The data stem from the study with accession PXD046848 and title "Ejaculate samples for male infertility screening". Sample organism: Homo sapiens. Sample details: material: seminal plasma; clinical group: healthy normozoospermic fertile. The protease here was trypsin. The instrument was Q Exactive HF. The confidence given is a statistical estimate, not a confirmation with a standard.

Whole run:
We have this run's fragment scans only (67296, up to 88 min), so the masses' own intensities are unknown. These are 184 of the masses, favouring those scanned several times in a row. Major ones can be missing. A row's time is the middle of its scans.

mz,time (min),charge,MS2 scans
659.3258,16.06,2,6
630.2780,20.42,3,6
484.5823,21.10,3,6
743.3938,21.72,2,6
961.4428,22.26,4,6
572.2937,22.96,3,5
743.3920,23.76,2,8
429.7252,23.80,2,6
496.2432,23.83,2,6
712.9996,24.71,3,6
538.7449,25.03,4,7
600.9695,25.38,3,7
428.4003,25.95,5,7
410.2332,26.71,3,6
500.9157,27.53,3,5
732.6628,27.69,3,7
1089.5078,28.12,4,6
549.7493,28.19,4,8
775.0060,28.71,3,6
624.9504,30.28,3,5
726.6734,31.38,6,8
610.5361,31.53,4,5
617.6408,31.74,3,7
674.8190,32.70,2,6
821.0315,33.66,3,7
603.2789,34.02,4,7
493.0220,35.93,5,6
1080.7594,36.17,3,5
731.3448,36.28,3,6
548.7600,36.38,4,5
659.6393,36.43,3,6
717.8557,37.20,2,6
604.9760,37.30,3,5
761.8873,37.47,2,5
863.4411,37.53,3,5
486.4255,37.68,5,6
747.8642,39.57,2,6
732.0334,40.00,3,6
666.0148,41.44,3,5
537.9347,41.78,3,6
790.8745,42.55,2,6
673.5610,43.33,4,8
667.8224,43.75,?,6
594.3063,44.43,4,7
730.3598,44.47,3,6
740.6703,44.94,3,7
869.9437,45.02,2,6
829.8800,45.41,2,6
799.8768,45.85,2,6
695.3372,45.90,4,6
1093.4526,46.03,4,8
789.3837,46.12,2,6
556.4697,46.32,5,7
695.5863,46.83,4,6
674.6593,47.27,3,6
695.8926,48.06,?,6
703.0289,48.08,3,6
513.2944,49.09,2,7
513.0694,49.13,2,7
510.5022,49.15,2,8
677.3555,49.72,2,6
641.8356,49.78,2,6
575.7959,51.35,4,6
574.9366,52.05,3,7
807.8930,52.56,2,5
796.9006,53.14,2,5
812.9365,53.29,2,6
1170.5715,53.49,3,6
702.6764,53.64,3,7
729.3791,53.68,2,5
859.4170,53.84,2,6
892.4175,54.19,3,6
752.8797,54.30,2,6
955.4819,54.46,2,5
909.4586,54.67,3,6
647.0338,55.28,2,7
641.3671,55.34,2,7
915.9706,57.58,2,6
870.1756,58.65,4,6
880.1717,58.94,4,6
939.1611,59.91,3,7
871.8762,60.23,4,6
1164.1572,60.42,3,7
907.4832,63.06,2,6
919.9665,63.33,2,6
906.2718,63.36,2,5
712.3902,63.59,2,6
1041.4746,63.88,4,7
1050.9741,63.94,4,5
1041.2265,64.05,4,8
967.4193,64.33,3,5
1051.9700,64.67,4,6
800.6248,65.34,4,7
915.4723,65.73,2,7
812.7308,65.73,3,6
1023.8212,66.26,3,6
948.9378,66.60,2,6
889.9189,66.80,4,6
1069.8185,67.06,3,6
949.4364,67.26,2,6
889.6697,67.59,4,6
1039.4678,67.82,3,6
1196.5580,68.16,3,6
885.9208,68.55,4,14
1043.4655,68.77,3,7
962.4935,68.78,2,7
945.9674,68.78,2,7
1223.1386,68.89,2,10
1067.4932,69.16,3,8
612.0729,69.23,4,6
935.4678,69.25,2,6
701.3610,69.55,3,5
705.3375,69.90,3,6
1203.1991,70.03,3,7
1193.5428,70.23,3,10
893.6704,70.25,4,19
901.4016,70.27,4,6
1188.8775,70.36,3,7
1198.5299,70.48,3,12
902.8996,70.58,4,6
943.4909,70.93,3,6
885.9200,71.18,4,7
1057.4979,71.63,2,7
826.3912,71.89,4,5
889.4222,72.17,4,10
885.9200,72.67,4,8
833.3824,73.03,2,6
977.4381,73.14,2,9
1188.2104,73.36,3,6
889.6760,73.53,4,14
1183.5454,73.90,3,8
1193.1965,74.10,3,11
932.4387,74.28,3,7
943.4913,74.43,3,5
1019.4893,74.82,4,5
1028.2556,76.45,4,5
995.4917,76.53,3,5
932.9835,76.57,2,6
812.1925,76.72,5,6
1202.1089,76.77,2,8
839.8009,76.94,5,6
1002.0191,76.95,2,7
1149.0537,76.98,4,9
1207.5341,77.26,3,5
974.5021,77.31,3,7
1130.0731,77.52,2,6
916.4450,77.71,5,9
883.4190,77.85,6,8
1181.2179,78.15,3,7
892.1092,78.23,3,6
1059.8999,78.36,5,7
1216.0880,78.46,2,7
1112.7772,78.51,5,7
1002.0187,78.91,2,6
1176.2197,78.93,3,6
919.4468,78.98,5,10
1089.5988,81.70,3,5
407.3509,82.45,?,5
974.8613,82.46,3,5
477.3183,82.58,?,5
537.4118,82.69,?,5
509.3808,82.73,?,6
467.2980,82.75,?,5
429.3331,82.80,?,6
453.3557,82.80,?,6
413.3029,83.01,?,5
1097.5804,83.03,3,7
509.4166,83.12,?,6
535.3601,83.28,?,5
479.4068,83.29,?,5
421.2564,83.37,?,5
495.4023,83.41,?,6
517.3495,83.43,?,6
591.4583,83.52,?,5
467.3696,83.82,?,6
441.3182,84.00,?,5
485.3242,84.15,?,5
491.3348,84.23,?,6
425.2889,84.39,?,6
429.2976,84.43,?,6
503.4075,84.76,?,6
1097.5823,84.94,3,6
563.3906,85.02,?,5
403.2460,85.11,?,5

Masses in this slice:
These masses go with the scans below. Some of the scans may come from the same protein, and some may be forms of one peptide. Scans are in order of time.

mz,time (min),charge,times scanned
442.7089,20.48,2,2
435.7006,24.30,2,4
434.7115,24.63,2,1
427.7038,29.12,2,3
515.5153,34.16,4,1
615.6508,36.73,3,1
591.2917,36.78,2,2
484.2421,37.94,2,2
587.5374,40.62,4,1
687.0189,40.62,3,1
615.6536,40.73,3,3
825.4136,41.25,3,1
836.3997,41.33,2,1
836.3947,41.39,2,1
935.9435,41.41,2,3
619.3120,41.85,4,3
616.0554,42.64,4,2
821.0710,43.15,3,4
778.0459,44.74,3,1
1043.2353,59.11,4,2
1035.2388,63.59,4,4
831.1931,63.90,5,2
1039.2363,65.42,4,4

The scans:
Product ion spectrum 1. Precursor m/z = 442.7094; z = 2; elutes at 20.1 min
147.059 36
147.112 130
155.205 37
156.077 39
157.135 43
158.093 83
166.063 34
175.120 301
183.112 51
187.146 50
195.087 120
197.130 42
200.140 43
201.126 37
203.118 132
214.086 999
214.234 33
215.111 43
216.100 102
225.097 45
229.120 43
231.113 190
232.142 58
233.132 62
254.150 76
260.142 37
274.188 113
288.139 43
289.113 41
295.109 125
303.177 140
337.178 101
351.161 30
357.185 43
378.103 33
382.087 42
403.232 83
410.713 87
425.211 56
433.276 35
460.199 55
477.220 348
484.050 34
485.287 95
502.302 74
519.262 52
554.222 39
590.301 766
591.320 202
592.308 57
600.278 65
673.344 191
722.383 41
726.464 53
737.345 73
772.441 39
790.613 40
Ions assigned: {"y(1)": 175.120, "y(2)": 232.142, "y(3)": 303.177, "y(4)": 477.220, "y(5)": 590.301, "y(6)": 737.345, "b(2)": 295.109, "y(1)-NH3": 158.093, "y(2)-NH3": 215.111, "y(4)-NH3": 460.199, "y(6)-CH4SO": 673.344, "b(2)-CH4SO": 231.113}
ID: FM(ox)LC(pam)AGR
Confidence: 90%
Protein: Prostate-specific antigen (KLK3, P07288)

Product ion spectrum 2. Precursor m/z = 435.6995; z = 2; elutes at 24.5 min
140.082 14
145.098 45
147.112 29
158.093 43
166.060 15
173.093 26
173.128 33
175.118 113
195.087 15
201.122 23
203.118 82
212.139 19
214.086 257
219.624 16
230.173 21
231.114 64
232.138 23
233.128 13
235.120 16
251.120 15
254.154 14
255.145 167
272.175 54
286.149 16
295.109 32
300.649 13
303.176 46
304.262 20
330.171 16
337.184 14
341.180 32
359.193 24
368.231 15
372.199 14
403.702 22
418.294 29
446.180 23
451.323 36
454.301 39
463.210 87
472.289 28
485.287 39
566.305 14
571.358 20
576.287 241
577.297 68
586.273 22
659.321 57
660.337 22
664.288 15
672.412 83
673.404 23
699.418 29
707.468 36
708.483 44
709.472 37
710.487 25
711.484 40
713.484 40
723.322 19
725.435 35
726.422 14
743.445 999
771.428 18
Relative to scan 1, the neutral mass is about 14.02 Da lighter. The peaks in common include scan 1's b(2), y(1), y(2) and y(3). Moved by the same mass: that scan's y(5) to 576.287, y(6) to 723.322.
Ions assigned: {"y(1)": 175.118, "y(2)": 232.138, "y(3)": 303.176, "y(5)": 576.287, "y(6)": 723.322, "b(2)": 295.109, "y(1)-NH3": 158.093, "y(3)-NH3": 286.149, "y(4)-NH3": 446.180, "y(6)-CH4SO": 659.321, "parent-CH4SO²⁺": 403.702}
ID: FM(ox)LC(cam)AGR
Confidence: 90%
Protein: Prostate-specific antigen (KLK3, P07288)

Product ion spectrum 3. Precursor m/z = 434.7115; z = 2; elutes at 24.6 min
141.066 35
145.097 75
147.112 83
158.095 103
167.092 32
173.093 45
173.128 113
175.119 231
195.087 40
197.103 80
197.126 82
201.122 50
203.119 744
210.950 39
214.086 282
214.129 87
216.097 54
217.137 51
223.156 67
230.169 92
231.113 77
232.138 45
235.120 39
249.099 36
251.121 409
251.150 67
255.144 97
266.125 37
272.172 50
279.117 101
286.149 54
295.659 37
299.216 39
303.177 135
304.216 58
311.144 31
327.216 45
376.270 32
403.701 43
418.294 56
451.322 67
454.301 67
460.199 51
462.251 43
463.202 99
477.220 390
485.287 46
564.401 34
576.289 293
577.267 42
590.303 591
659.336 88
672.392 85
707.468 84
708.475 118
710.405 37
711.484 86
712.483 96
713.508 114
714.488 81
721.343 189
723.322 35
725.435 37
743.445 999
Relative to scan 1, this peptide measures about 16.00 Da lighter. Shared peaks include that scan's y(1), y(2), y(3), y(4) and y(5). Moved by the same mass: that scan's b(2) to 279.117, y(6) to 721.343.
Ions assigned: {"y(1)": 175.119, "y(2)": 232.138, "y(3)": 303.177, "y(4)": 477.220, "y(5)": 590.303, "y(5)²⁺": 295.659, "y(6)": 721.343, "b(2)": 279.117, "y(1)-NH3": 158.095, "y(2)-H2O": 214.129, "y(3)-NH3": 286.149, "y(4)-NH3": 460.199, "a(2)": 251.121}
ID: FMLC(pam)AGR
Confidence: 90%
Protein: Prostate-specific antigen (KLK3, P07288)

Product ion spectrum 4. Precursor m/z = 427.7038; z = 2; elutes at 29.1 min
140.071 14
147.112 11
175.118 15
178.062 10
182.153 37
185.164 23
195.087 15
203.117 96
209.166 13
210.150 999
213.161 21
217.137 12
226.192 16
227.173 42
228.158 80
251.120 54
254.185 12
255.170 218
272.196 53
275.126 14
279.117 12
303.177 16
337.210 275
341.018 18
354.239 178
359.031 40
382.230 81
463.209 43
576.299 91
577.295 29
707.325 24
Against scan 3, the neutral mass is about 14.02 Da lighter. Recurring here: that scan's b(2), y(1) and y(3). Shifted by that mass: that scan's y(4) to 463.209, y(5) to 576.299, y(6) to 707.325.
Ions assigned: {"y(1)": 175.118, "y(3)": 303.177, "y(4)": 463.209, "y(5)": 576.299, "y(6)": 707.325, "b(2)": 279.117, "a(2)": 251.120}
ID: FMLC(cam)AGR
Confidence: 90%
Protein: Prostate-specific antigen (KLK3, P07288)

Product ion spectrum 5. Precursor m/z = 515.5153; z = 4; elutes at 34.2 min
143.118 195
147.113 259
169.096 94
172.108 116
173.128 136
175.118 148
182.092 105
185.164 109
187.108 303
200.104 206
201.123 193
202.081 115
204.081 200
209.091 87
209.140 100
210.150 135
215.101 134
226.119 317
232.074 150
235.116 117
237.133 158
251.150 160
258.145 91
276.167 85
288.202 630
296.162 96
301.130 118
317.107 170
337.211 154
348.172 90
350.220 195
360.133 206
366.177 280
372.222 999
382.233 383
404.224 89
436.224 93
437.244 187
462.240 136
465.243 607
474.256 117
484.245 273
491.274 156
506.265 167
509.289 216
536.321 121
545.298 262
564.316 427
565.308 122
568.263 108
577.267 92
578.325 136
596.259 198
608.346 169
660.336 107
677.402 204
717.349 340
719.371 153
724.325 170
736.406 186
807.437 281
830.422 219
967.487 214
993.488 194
Ions assigned: {"y(1)": 147.113, "y(3)": 372.222, "y(4)": 509.289, "y(5)": 608.346, "y(6)": 736.406, "y(7)": 807.437, "y(7)²⁺": 404.224, "y(8)": 967.487, "y(8)²⁺": 484.245, "b(2)": 215.101, "b(4)": 465.243, "b(5)": 564.316, "b(6)": 677.402, "b(9)": 993.488, "y(2)-NH3": 258.145, "y(4)-H2O": 491.274, "y(5)-NH3²⁺": 296.162, "y(6)-NH3": 719.371, "b(13)-H2O²⁺": 717.349, "a(2)": 187.108, "int(AQ-CO)": 172.108, "int(IS-CO)": 173.128, "int(AQ)": 200.104, "int(IS)": 201.123, "int(SN)": 202.081, "int(C(cam)A-CO)": 204.081, "int(HV-CO)": 209.140, "int(PQ)": 226.119, "int(C(cam)A)": 232.074, "int(HP)": 235.116, "int(HV)": 237.133, "int(LH)": 251.150, "int(SND)": 317.107, "int(LHV)": 350.220, "int(C(cam)AQ)": 360.133, "int(DLH)": 366.177, "int(QVHP)": 462.240}
ID: VDLHVISNDVC(cam)AQVHPQK
Confidence: 99%
Protein: Prostate-specific antigen (KLK3, P07288)

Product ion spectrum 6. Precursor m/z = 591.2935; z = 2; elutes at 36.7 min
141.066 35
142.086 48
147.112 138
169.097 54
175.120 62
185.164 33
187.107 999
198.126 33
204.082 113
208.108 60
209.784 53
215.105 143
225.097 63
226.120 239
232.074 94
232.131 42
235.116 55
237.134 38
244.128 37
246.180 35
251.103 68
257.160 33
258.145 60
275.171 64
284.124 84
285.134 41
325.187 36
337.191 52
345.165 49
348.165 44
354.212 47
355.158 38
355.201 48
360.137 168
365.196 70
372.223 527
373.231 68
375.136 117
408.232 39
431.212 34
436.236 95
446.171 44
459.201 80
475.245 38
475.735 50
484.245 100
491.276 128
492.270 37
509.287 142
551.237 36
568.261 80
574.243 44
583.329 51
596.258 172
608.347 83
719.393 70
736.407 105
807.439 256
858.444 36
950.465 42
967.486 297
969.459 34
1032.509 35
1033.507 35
Relative to scan 5, the neutral mass is about 877.46 Da lighter. Recurring here: scan 5's y(1), y(3), y(4), y(5), y(6), y(7), y(8) and y(8)²⁺.
Ions assigned: {"y(1)": 147.112, "y(2)": 275.171, "y(3)": 372.223, "y(4)": 509.287, "y(5)": 608.347, "y(6)": 736.407, "y(7)": 807.439, "y(8)": 967.486, "y(8)²⁺": 484.245, "b(2)": 215.105, "b(3)": 375.136, "b(4)": 446.171, "y(2)-H2O": 257.160, "y(2)-NH3": 258.145, "y(3)-H2O": 354.212, "y(3)-NH3": 355.201, "y(6)-NH3": 719.393, "y(8)-NH3": 950.465, "y(8)-NH3²⁺": 475.735, "a(2)": 187.107, "int(C(cam)A-CO)": 204.082, "int(PQ)": 226.120, "int(C(cam)A)": 232.074, "int(HP)": 235.116, "int(VH)": 237.134, "int(VC(cam)AQ)": 459.201}
ID: DVC(cam)AQVHPQK
Confidence: 99%
Protein: Prostate-specific antigen (KLK3, P07288)

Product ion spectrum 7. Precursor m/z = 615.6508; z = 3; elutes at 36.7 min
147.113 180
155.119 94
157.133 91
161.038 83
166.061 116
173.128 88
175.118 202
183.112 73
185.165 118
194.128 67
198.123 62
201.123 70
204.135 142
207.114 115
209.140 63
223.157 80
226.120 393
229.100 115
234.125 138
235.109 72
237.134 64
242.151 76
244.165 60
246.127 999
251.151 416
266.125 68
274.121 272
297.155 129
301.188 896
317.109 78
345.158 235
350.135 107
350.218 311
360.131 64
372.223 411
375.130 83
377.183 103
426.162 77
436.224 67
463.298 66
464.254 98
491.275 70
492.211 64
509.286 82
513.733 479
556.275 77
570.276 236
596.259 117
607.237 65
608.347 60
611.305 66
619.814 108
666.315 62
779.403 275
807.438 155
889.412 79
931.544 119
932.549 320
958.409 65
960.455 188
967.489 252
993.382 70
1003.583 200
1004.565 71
Against scan 5, the neutral mass is about 214.10 Da lighter. The peaks in common include scan 5's y(1), y(3), y(4), y(5), y(7) and y(8). Moved by the same mass: that scan's b(5) to 350.218 (b(3) here), b(6) to 463.298 (b(4) here), b(9) to 779.403 (b(7) here).
Ions assigned: {"y(1)": 147.113, "y(3)": 372.223, "y(4)": 509.286, "y(5)": 608.347, "y(7)": 807.438, "y(8)": 967.489, "b(2)": 251.151, "b(3)": 350.218, "b(4)": 463.298, "b(7)": 779.403, "y(4)-H2O": 491.275, "a(2)": 223.157, "int(SND)": 317.109, "int(C(cam)AQ)": 360.131, "int(DVC(cam))": 375.130}
ID: LHVISNDVC(cam)AQVHPQK
Confidence: 99%
Protein: Prostate-specific antigen (KLK3, P07288)

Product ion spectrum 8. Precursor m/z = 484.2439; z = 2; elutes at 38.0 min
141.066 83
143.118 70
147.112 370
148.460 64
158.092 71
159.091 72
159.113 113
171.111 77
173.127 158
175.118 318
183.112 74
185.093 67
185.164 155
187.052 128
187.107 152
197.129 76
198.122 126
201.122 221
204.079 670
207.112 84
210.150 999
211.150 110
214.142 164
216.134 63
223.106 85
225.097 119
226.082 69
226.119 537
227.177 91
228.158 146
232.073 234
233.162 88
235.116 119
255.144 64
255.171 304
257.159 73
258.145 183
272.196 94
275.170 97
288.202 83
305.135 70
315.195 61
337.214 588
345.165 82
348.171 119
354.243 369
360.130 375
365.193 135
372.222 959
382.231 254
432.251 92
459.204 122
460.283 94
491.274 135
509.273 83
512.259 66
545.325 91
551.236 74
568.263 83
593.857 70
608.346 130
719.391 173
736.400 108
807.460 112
Compared with scan 6, this peptide measures about 214.10 Da lighter. Recurring here: scan 6's y(1), y(2), y(3), y(5) and y(6). Shifted by that mass: scan 6's b(4) to 232.073 (b(2) here).
Ions assigned: {"y(1)": 147.112, "y(2)": 275.170, "y(3)": 372.222, "y(4)": 509.273, "y(4)²⁺": 255.144, "y(5)": 608.346, "y(6)": 736.400, "y(7)": 807.460, "b(2)": 232.073, "b(3)": 360.130, "b(4)": 459.204, "y(2)-H2O": 257.159, "y(2)-NH3": 258.145, "y(6)-NH3": 719.391, "a(2)": 204.079, "int(QVH)": 365.193}
ID: C(cam)AQVHPQK
Confidence: 99%
Protein: Prostate-specific antigen (KLK3, P07288)

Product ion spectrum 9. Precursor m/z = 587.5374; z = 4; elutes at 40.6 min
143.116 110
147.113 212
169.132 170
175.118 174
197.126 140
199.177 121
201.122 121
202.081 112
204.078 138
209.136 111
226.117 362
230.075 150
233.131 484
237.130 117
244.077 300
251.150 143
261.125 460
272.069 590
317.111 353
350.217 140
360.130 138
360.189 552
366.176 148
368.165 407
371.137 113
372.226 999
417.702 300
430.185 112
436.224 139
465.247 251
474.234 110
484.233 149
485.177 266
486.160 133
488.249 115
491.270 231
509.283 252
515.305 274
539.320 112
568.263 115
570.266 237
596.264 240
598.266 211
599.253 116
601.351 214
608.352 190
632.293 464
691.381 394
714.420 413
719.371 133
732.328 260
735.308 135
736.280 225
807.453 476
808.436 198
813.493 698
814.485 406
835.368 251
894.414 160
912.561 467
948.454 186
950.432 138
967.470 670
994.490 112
Against scan 5, this peptide measures about 288.09 Da heavier. The peaks in common include scan 5's y(1), y(3), y(4), y(5), y(7) and y(8).
Ions assigned: {"y(1)": 147.113, "y(3)": 372.226, "y(4)": 509.283, "y(5)": 608.352, "y(7)": 807.453, "y(8)": 967.470, "y(4)-H2O": 491.270, "b(2)-NH3": 272.069, "b(3)-NH3": 371.137, "b(4)-H2O": 485.177, "b(4)-NH3": 486.160, "b(5)-H2O": 598.266, "b(5)-NH3": 599.253, "b(6)-H2O²⁺": 368.165, "b(7)-NH3": 835.368, "b(7)-H2O²⁺": 417.702, "b(8)-NH3": 948.454, "b(11)-H2O²⁺": 632.293, "int(IS)": 201.122, "int(SN)": 202.081, "int(PQ)": 226.117, "int(ND)": 230.075, "int(LH)": 251.150, "int(SND)": 317.111, "int(LHV)": 350.217, "int(DLH)": 366.176, "int(VDLH)": 465.247}
ID: QC(cam)VDLHVISNDVC(cam)AQVHPQK
Confidence: 90%
Protein: Prostate-specific antigen (KLK3, P07288)

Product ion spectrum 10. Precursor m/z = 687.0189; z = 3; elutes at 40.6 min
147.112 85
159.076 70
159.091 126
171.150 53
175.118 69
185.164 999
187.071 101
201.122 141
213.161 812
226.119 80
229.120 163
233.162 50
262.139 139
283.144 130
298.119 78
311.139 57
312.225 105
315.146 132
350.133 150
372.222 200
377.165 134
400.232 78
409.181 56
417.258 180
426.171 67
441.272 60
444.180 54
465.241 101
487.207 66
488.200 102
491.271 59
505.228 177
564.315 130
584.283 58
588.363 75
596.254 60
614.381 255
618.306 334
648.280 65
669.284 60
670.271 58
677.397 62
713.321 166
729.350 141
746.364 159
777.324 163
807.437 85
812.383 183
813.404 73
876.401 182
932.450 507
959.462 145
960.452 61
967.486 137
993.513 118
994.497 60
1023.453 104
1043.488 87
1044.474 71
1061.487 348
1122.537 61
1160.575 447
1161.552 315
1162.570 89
Same neutral mass as scan 5, in a different charge state, but 6 min later. The peaks in common include that scan's b(4), b(5), b(6), y(1), y(3), y(7) and y(8).
Ions assigned: {"y(1)": 147.112, "y(3)": 372.222, "y(7)": 807.437, "y(8)": 967.486, "b(4)": 465.241, "b(5)": 564.315, "b(6)": 677.397, "b(9)": 993.513, "y(4)-H2O": 491.271}
ID: VDLHVISNDVC(cam)AQVHPQK
Confidence: 90%
Protein: Prostate-specific antigen (KLK3, P07288)

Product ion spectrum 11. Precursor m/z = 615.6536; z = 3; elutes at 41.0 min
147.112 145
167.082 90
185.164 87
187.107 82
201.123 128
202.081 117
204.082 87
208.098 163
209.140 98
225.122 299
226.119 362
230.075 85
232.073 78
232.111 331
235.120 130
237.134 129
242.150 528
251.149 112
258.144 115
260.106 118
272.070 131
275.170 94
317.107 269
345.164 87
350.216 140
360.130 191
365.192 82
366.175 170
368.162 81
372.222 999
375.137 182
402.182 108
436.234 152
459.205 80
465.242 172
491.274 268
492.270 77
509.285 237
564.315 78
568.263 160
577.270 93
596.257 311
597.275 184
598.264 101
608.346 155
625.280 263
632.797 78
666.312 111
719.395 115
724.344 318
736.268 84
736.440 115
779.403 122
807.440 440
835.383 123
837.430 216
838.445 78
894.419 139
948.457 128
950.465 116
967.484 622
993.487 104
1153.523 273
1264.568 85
Same precursor as scan 7, but 4 min later. The peaks in common include scan 7's b(3), b(7), y(1), y(3), y(4), y(5), y(7) and y(8).
Ions assigned: {"y(1)": 147.112, "y(2)": 275.170, "y(3)": 372.222, "y(4)": 509.285, "y(5)": 608.346, "y(7)": 807.440, "y(8)": 967.484, "b(2)": 251.149, "b(3)": 350.216, "b(7)": 779.403, "y(2)-NH3": 258.144, "y(4)-H2O": 491.274, "int(SND)": 317.107, "int(C(cam)AQ)": 360.130, "int(QVH)": 365.192}
ID: LHVISNDVC(cam)AQVHPQK
Confidence: 99%
Protein: Prostate-specific antigen (KLK3, P07288)

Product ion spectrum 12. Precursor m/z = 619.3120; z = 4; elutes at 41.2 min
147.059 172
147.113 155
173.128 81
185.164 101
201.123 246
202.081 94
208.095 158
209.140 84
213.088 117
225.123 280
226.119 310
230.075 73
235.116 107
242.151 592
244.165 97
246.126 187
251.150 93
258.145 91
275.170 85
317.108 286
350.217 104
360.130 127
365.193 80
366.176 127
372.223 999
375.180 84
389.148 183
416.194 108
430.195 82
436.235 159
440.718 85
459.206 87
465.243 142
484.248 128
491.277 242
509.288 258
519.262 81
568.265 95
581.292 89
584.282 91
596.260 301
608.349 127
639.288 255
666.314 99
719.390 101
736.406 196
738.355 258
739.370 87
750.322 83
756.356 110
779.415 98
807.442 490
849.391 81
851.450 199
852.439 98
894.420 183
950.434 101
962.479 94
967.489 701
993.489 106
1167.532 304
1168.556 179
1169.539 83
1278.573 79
Against scan 9, this peptide measures about 127.10 Da heavier. Recurring here: that scan's y(1), y(3), y(4), y(5), y(7) and y(8).
Ions assigned: {"y(1)": 147.113, "y(2)": 275.170, "y(3)": 372.223, "y(4)": 509.288, "y(5)": 608.349, "y(6)": 736.406, "y(7)": 807.442, "y(8)": 967.489, "y(8)²⁺": 484.248, "b(2)": 242.151, "b(3)": 416.194, "b(7)²⁺": 440.718, "y(2)-NH3": 258.145, "y(6)-NH3": 719.390, "y(8)-NH3": 950.434, "y(11)-NH3": 1278.573, "y(13)-H2O²⁺": 739.370, "b(2)-NH3": 225.123, "b(8)-NH3": 962.479, "int(IS-CO)": 173.128, "int(IS)": 201.123, "int(SN)": 202.081, "int(PQ)": 226.119, "int(ND)": 230.075, "int(HP)": 235.116, "int(LH)": 251.150, "int(SND)": 317.108, "int(LHV)": 350.217, "int(C(cam)AQ)": 360.130, "int(QVH)": 365.193, "int(DLH)": 366.176, "int(C(pam)VD)": 389.148, "int(ISND)": 430.195, "int(VDLH)": 465.243}
ID: LQC(pam)VDLHVISNDVC(cam)AQVHPQK
Confidence: 90%
Protein: Prostate-specific antigen (KLK3, P07288)

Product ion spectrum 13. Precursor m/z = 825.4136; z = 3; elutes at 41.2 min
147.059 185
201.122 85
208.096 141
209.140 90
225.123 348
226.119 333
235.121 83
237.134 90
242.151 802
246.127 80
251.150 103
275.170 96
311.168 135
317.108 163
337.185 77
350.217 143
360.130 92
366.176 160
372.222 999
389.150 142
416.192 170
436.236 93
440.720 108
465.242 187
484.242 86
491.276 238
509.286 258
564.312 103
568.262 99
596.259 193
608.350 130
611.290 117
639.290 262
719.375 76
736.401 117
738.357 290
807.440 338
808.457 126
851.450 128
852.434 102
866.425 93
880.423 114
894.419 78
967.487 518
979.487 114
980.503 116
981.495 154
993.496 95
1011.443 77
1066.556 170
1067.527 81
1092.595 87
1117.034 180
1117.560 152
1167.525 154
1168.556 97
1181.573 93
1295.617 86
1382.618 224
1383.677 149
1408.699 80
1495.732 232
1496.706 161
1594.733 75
Same neutral mass as scan 12, at another charge and at about the same time. The peaks in common include that scan's y(2), y(3), y(4), y(5), y(6), y(7), y(8) and y(8)²⁺.
Ions assigned: {"y(2)": 275.170, "y(3)": 372.222, "y(4)": 509.286, "y(5)": 608.350, "y(6)": 736.401, "y(7)": 807.440, "y(8)": 967.487, "y(8)²⁺": 484.242, "y(9)": 1066.556, "y(10)": 1181.573, "y(11)": 1295.617, "y(13)": 1495.732, "y(15)²⁺": 866.425, "y(17)²⁺": 980.503, "y(19)²⁺": 1117.034, "b(2)": 242.151, "b(3)": 416.192, "b(7)": 880.423, "b(7)²⁺": 440.720, "b(8)": 979.487, "b(9)": 1092.595, "b(12)": 1408.699, "y(4)-H2O": 491.276, "y(6)-NH3": 719.375, "b(2)-NH3": 225.123, "a(7)": 852.434, "int(IS)": 201.122, "int(HV-CO)": 209.140, "int(PQ)": 226.119, "int(HP)": 235.121, "int(HV)": 237.134, "int(LH)": 251.150, "int(SND)": 317.108, "int(LHV)": 350.217, "int(C(cam)AQ)": 360.130, "int(DLH)": 366.176, "int(C(pam)VD)": 389.150, "int(VDLH)": 465.242}
ID: LQC(pam)VDLHVISNDVC(cam)AQVHPQK
Confidence: 90%
Protein: Prostate-specific antigen (KLK3, P07288)

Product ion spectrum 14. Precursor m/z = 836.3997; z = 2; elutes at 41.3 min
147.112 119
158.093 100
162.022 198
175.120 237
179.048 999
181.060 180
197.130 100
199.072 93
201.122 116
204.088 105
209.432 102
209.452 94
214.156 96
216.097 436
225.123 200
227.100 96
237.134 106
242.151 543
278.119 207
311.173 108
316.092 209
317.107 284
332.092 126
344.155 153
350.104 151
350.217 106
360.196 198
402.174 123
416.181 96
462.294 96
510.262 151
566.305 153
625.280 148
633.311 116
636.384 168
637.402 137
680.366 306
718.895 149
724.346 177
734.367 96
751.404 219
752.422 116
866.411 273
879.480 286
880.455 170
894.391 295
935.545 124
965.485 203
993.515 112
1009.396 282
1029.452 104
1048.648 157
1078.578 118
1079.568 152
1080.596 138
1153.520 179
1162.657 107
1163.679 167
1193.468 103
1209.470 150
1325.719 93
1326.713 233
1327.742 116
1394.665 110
Ions assigned: {"y(1)": 179.048, "y(2)": 278.119, "b(2)": 242.151, "b(3)": 402.174, "b(7)": 866.411, "b(8)": 965.485, "b(9)": 1078.578, "b(12)": 1394.665, "y(10)-H2O": 1153.520, "b(2)-NH3": 225.123, "a(2)": 214.156, "int(SND)": 317.107, "int(LHV)": 350.217}
ID: LQC(cam)VDLHVISNDVC(cam)
Confidence: 99%
Protein: Prostate-specific antigen (KLK3, P07288)

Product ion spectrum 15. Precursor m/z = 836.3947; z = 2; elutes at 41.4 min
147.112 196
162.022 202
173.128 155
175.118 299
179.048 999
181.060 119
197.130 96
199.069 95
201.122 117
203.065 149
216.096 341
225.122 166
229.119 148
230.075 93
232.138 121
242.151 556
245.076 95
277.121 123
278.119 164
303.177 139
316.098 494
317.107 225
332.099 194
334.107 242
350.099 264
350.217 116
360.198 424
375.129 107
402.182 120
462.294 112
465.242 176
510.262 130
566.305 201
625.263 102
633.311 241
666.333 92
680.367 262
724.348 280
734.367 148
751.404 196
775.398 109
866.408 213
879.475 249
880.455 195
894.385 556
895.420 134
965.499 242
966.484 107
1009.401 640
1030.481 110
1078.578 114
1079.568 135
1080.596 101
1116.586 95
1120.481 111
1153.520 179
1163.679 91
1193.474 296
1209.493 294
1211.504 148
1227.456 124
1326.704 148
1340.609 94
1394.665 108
Same precursor as scan 14 and at about the same time. Recurring here: that scan's b(2), b(3), b(7), b(8), b(9), b(12), y(1) and y(2).
Ions assigned: {"y(1)": 179.048, "y(2)": 278.119, "b(2)": 242.151, "b(3)": 402.182, "b(7)": 866.408, "b(8)": 965.499, "b(9)": 1078.578, "b(12)": 1394.665, "y(3)-H2O": 375.129, "y(10)-H2O": 1153.520, "b(2)-NH3": 225.122, "int(SND)": 317.107, "int(LHV)": 350.217}
ID: LQC(cam)VDLHVISNDVC(cam)
Confidence: 99%
Protein: Prostate-specific antigen (KLK3, P07288)

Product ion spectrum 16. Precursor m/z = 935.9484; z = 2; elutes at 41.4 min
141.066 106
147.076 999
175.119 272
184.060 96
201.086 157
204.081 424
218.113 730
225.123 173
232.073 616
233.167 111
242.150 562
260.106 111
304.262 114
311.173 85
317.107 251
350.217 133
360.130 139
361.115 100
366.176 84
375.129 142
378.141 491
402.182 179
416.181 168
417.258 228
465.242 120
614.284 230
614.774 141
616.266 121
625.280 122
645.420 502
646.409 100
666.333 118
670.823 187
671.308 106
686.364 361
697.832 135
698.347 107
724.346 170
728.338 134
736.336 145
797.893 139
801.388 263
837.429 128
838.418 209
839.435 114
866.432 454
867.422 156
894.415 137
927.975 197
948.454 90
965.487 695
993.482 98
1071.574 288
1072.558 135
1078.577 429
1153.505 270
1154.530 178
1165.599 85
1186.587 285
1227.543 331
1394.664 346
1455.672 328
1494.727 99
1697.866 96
Against scan 14, this peptide measures about 199.10 Da heavier. Shared peaks include that scan's b(2), b(3), b(8), b(9) and b(12). Moved by the same mass: scan 14's y(1) to 378.141 (y(3) here).
Ions assigned: {"y(1)": 147.076, "y(2)": 218.113, "y(3)": 378.141, "b(2)": 242.150, "b(3)": 402.182, "b(5)": 616.266, "b(7)": 866.432, "b(8)": 965.487, "b(9)": 1078.577, "b(10)": 1165.599, "b(12)": 1394.664, "b(12)²⁺": 697.832, "y(2)-NH3": 201.086, "y(3)-H2O": 360.130, "y(3)-NH3": 361.115, "b(2)-NH3": 225.123, "b(8)-NH3": 948.454, "a(7)": 838.418, "int(SND)": 317.107, "int(LHV)": 350.217, "int(DLH)": 366.176, "int(C(cam)VD)": 375.129, "int(VDLH)": 465.242}
ID: LQC(cam)VDLHVISNDVC(cam)AQ
Confidence: 99%
Protein: Prostate-specific antigen (KLK3, P07288)

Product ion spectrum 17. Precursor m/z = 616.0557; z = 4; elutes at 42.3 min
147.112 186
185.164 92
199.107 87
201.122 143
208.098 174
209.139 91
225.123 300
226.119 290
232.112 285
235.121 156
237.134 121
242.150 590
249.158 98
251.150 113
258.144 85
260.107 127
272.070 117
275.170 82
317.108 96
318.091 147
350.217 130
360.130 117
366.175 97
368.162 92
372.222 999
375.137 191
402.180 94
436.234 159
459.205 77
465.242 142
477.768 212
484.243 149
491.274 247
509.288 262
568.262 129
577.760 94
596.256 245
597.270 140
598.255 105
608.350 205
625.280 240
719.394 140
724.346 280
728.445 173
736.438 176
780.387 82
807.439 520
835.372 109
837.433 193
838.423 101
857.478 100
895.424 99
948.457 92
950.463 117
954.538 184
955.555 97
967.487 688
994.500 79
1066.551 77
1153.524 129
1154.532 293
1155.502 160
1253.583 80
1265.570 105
Relative to scan 12, this peptide measures about 13.03 Da lighter. Recurring here: scan 12's y(1), y(2), y(3), y(4), y(5), y(7), y(8) and y(8)²⁺.
Ions assigned: {"y(1)": 147.112, "y(2)": 275.170, "y(3)": 372.222, "y(4)": 509.288, "y(5)": 608.350, "y(7)": 807.439, "y(8)": 967.487, "y(8)²⁺": 484.243, "y(9)": 1066.551, "b(2)": 242.150, "b(3)": 402.180, "y(2)-NH3": 258.144, "y(4)-H2O": 491.274, "y(6)-NH3": 719.394, "y(8)-NH3": 950.463, "b(2)-NH3": 225.123, "b(5)-H2O": 598.255, "b(8)-NH3": 948.457, "int(IS)": 201.122, "int(HV-CO)": 209.139, "int(PQ)": 226.119, "int(C(cam)V-CO)": 232.112, "int(HP)": 235.121, "int(HV)": 237.134, "int(LH)": 251.150, "int(C(cam)V)": 260.107, "int(SN(deam)D)": 318.091, "int(LHV)": 350.217, "int(C(cam)AQ)": 360.130, "int(DLH)": 366.175, "int(VC(cam)AQ)": 459.205, "int(VDLH)": 465.242}
ID: LQC(cam)VDLHVISN(deam)DVC(cam)AQVHPQK
Confidence: 55%
Other possibilities: LQC(cam)VDLHVISNDVC(cam)AQVHPQK isolated at M+1 (prob. 35%)
A deamidated peptide is hard to tell from a heavier isotope of the unmodified one.
Protein: Prostate-specific antigen (KLK3, P07288)

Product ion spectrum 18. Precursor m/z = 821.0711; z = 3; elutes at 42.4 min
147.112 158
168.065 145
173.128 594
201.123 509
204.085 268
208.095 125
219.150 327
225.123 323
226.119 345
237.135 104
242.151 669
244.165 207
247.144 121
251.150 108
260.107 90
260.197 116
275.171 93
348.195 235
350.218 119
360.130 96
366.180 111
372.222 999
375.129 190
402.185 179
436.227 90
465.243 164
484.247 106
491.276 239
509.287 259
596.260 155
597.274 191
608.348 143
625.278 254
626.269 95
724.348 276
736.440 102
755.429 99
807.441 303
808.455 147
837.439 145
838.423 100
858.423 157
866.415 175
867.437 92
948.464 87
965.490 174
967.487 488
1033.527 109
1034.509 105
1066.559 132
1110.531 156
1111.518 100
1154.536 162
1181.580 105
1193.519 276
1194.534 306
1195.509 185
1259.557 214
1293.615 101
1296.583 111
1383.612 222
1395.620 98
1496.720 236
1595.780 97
Against scan 12, this peptide measures about 13.03 Da lighter. The peaks in common include scan 12's y(1), y(2), y(3), y(4), y(5), y(7), y(8) and y(8)²⁺.
Ions assigned: {"y(1)": 147.112, "y(2)": 275.171, "y(3)": 372.222, "y(4)": 509.287, "y(5)": 608.348, "y(7)": 807.441, "y(8)": 967.487, "y(8)²⁺": 484.247, "y(9)": 1066.559, "y(10)": 1181.580, "y(11)": 1296.583, "y(12)": 1383.612, "y(13)": 1496.720, "y(14)": 1595.780, "y(19)²⁺": 1110.531, "b(2)": 242.151, "b(3)": 402.185, "b(7)": 866.415, "b(8)": 965.490, "y(4)-H2O": 491.276, "y(15)-NH3²⁺": 858.423, "b(2)-NH3": 225.123, "b(8)-NH3": 948.464, "a(7)": 838.423, "int(IS-CO)": 173.128, "int(IS)": 201.123, "int(PQ)": 226.119, "int(HV)": 237.135, "int(LH)": 251.150, "int(C(cam)V)": 260.107, "int(LHV)": 350.218, "int(DLH)": 366.180, "int(AQVH)": 436.227, "int(VDLH)": 465.243}
ID: LQC(cam)VDLHVISN(deam)DVC(cam)AQVHPQK
Confidence: 98%
Protein: Prostate-specific antigen (KLK3, P07288)

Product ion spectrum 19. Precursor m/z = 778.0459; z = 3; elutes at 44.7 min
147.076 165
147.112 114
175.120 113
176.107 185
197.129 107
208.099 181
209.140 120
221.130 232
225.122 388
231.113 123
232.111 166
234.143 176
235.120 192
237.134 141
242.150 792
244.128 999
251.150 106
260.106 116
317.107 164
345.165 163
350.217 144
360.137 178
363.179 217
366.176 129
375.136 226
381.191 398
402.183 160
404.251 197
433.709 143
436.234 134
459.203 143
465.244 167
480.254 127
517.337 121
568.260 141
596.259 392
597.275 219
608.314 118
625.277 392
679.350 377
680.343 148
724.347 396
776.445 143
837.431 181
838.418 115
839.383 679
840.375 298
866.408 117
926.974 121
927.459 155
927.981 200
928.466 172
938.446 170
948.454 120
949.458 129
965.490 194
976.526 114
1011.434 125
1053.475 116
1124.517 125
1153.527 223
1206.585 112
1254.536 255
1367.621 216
Compared with scan 16, this peptide measures about 461.23 Da heavier. Shared peaks include scan 16's b(2), b(3), b(8) and y(1). Moved by the same mass: that scan's y(2) to 679.350 (y(6) here), y(3) to 839.383 (y(7) here).
Ions assigned: {"y(1)": 147.076, "y(2)": 244.128, "y(3)": 381.191, "y(4)": 480.254, "y(5)": 608.314, "y(6)": 679.350, "y(7)": 839.383, "y(8)": 938.446, "y(9)": 1053.475, "y(11)": 1254.536, "y(12)": 1367.621, "b(2)": 242.150, "b(3)": 402.183, "b(7)": 866.408, "b(7)²⁺": 433.709, "b(8)": 965.490, "y(3)-H2O": 363.179, "b(2)-NH3": 225.122, "b(8)-NH3": 948.454, "a(7)": 838.418, "int(HV-CO)": 209.140, "int(C(cam)V-CO)": 232.111, "int(HP)": 235.120, "int(HV)": 237.134, "int(LH)": 251.150, "int(C(cam)V)": 260.106, "int(SND)": 317.107, "int(LHV)": 350.217, "int(DLH)": 366.176, "int(VC(cam)AQ)": 459.203, "int(VDLH)": 465.244, "b(8)-NH3 M+1": 949.458}
ID: LQC(cam)VDLHVISNDVC(cam)AQVHPQ
Confidence: 99%
Protein: Prostate-specific antigen (KLK3, P07288)

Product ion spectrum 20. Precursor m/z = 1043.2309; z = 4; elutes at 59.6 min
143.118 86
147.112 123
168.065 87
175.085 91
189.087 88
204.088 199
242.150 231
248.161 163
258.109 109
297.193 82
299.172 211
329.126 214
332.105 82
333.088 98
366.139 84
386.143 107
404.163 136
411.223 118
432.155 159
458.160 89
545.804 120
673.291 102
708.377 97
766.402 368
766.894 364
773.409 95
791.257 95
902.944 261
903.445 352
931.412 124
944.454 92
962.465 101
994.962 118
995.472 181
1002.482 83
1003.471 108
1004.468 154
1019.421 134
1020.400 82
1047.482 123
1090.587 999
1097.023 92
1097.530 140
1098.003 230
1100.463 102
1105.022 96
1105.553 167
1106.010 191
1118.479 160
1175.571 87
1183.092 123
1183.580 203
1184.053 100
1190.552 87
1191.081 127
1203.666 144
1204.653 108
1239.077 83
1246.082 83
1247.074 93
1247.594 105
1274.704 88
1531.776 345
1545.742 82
Ions assigned: {"y(1)": 147.112, "y(2)": 248.161, "y(3)": 411.223, "y(9)": 1090.587, "y(9)²⁺": 545.804, "y(10)": 1203.666, "y(11)": 1274.704, "y(13)": 1531.776, "y(13)²⁺": 766.402, "y(16)²⁺": 902.944, "y(19)²⁺": 1106.010, "y(21)²⁺": 1191.081, "b(2)": 189.087, "b(11)": 1019.421, "b(12)": 1118.479, "y(17)-NH3²⁺": 1003.471, "y(19)-H2O²⁺": 1097.023, "y(19)-NH3²⁺": 1097.530, "y(22)-H2O²⁺": 1246.082, "b(9)-H2O": 791.257, "b(12)-H2O": 1100.463, "int(LQ)": 242.150, "int(LQG)": 299.172, "int(PC(cam)A)": 329.126, "y(16)²⁺ M+1": 903.445}
ID: STC(cam)SGDSGGPLVC(cam)NGVLQGITSW(diox)GSEPC(cam)ALPERPSLYTK
Confidence: 35%
Protein: Prostate-specific antigen (KLK3, P07288), if the peptide is right

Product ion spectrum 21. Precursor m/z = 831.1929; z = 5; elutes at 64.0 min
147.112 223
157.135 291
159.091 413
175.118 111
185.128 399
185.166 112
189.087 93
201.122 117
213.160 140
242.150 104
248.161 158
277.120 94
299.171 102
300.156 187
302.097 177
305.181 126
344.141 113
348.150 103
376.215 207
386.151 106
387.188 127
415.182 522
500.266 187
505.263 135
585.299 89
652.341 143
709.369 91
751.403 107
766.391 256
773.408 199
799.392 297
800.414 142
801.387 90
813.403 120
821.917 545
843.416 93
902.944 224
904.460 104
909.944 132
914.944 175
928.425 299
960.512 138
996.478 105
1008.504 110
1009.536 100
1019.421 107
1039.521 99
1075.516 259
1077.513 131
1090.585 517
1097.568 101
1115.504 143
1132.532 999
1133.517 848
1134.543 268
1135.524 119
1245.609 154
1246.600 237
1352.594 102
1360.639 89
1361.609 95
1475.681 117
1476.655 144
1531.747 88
Ions assigned: {"y(1)": 147.112, "y(2)": 248.161, "y(9)": 1090.585, "y(13)²⁺": 773.408, "y(16)²⁺": 909.944, "b(2)": 189.087, "b(11)": 1019.421, "imm W": 159.091}
ID: STC(cam)SGDSGGPLVC(cam)NGVLQGITSWGSEPC(pam)ALPERPSLYTK
Confidence: 35%
Protein: Prostate-specific antigen (KLK3, P07288), if the peptide is right

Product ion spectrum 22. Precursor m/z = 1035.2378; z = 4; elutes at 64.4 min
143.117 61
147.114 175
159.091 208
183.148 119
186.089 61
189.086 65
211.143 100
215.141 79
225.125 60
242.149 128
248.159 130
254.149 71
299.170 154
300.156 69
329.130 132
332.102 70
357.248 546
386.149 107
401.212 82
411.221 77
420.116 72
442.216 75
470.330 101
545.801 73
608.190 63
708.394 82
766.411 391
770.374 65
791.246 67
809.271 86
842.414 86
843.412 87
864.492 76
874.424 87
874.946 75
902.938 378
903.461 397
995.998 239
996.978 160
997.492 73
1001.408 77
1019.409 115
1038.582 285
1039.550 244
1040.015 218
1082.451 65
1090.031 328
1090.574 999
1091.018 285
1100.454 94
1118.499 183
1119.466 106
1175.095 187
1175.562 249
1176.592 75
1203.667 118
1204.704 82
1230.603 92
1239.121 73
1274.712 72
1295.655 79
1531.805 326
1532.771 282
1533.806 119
Ions assigned: {"y(1)": 147.114, "y(2)": 248.159, "y(3)": 411.221, "y(6)": 708.394, "y(7)": 864.492, "y(9)": 1090.574, "y(9)²⁺": 545.801, "y(10)": 1203.667, "y(11)": 1274.712, "y(13)": 1531.805, "y(13)²⁺": 766.411, "y(15)²⁺": 874.424, "y(16)²⁺": 902.938, "y(17)²⁺": 995.998, "y(19)²⁺": 1090.031, "y(21)²⁺": 1175.095, "y(22)²⁺": 1239.121, "y(23)²⁺": 1295.655, "b(2)": 189.086, "b(6)": 608.190, "b(9)": 809.271, "b(11)": 1019.409, "b(12)": 1118.499, "y(4)-NH3²⁺": 254.149, "y(22)-NH3²⁺": 1230.603, "b(11)-H2O": 1001.408, "b(12)-H2O": 1100.454, "int(PL-CO)": 183.148, "int(QG)": 186.089, "int(PL)": 211.143, "int(IT)": 215.141, "int(LQ)": 242.149, "int(LQG)": 299.170, "int(PC(cam)A)": 329.130, "int(C(cam)NG)": 332.102, "int(C(cam)SGD)": 420.116, "imm W": 159.091}
ID: STC(cam)SGDSGGPLVC(cam)NGVLQGITSWGSEPC(cam)ALPERPSLYTK
Confidence: 99%
Protein: Prostate-specific antigen (KLK3, P07288)

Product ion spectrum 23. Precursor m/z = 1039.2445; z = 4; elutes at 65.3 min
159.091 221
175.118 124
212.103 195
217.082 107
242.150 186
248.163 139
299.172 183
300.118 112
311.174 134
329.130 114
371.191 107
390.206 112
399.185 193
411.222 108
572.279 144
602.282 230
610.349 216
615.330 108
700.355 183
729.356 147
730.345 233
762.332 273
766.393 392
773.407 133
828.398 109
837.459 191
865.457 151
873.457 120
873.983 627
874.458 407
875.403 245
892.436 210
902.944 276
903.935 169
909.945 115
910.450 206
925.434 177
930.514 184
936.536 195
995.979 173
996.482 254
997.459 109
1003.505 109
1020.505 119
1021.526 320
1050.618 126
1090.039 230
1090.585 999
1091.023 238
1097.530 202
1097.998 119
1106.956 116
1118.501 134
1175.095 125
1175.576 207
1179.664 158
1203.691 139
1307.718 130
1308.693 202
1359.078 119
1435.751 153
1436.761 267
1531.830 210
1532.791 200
Ions assigned: nothing assigned
ID: not identified

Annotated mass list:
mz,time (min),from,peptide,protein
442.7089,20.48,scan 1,FM(ox)LC(pam)AGR,KLK3
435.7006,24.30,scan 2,FM(ox)LC(cam)AGR,KLK3
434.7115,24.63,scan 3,FMLC(pam)AGR,KLK3
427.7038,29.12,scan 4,FMLC(cam)AGR,KLK3
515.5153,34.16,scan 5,VDLHVISNDVC(cam)AQVHPQK,KLK3
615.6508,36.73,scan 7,LHVISNDVC(cam)AQVHPQK,KLK3
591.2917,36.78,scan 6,DVC(cam)AQVHPQK,KLK3
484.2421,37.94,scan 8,C(cam)AQVHPQK,KLK3
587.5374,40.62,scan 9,QC(cam)VDLHVISNDVC(cam)AQVHPQK,KLK3
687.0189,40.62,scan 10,VDLHVISNDVC(cam)AQVHPQK,KLK3
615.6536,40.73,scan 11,LHVISNDVC(cam)AQVHPQK,KLK3
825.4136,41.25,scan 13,LQC(pam)VDLHVISNDVC(cam)AQVHPQK,KLK3
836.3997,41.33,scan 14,LQC(cam)VDLHVISNDVC(cam),KLK3
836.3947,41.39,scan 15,LQC(cam)VDLHVISNDVC(cam),KLK3
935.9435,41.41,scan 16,LQC(cam)VDLHVISNDVC(cam)AQ,KLK3
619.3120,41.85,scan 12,LQC(pam)VDLHVISNDVC(cam)AQVHPQK,KLK3
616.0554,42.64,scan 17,LQC(cam)VDLHVISN(deam)DVC(cam)AQVHPQK (uncertain),KLK3
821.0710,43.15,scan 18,LQC(cam)VDLHVISN(deam)DVC(cam)AQVHPQK,KLK3
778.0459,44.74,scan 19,LQC(cam)VDLHVISNDVC(cam)AQVHPQ,KLK3
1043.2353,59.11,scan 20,STC(cam)SGDSGGPLVC(cam)NGVLQGITSW(diox)GSEPC(cam)ALPERPSLYTK (only a guess),"KLK3, if the peptide is right"
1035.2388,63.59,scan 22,STC(cam)SGDSGGPLVC(cam)NGVLQGITSWGSEPC(cam)ALPERPSLYTK,KLK3
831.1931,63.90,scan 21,STC(cam)SGDSGGPLVC(cam)NGVLQGITSWGSEPC(pam)ALPERPSLYTK (only a guess),"KLK3, if the peptide is right"
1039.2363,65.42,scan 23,unknown,-

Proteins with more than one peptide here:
- Scans 1, 2, 3, 4, 5, 6, 7, 8, 9, 10, 11, 12, 13, 14, 15, 16, 17, 18, 19 and 22: 11 peptides of Prostate-specific antigen (KLK3, P07288). These scans cover residues 171-191, 195-201 and 207-245 of its 261 residues. Scans 20 and 21 may belong here too.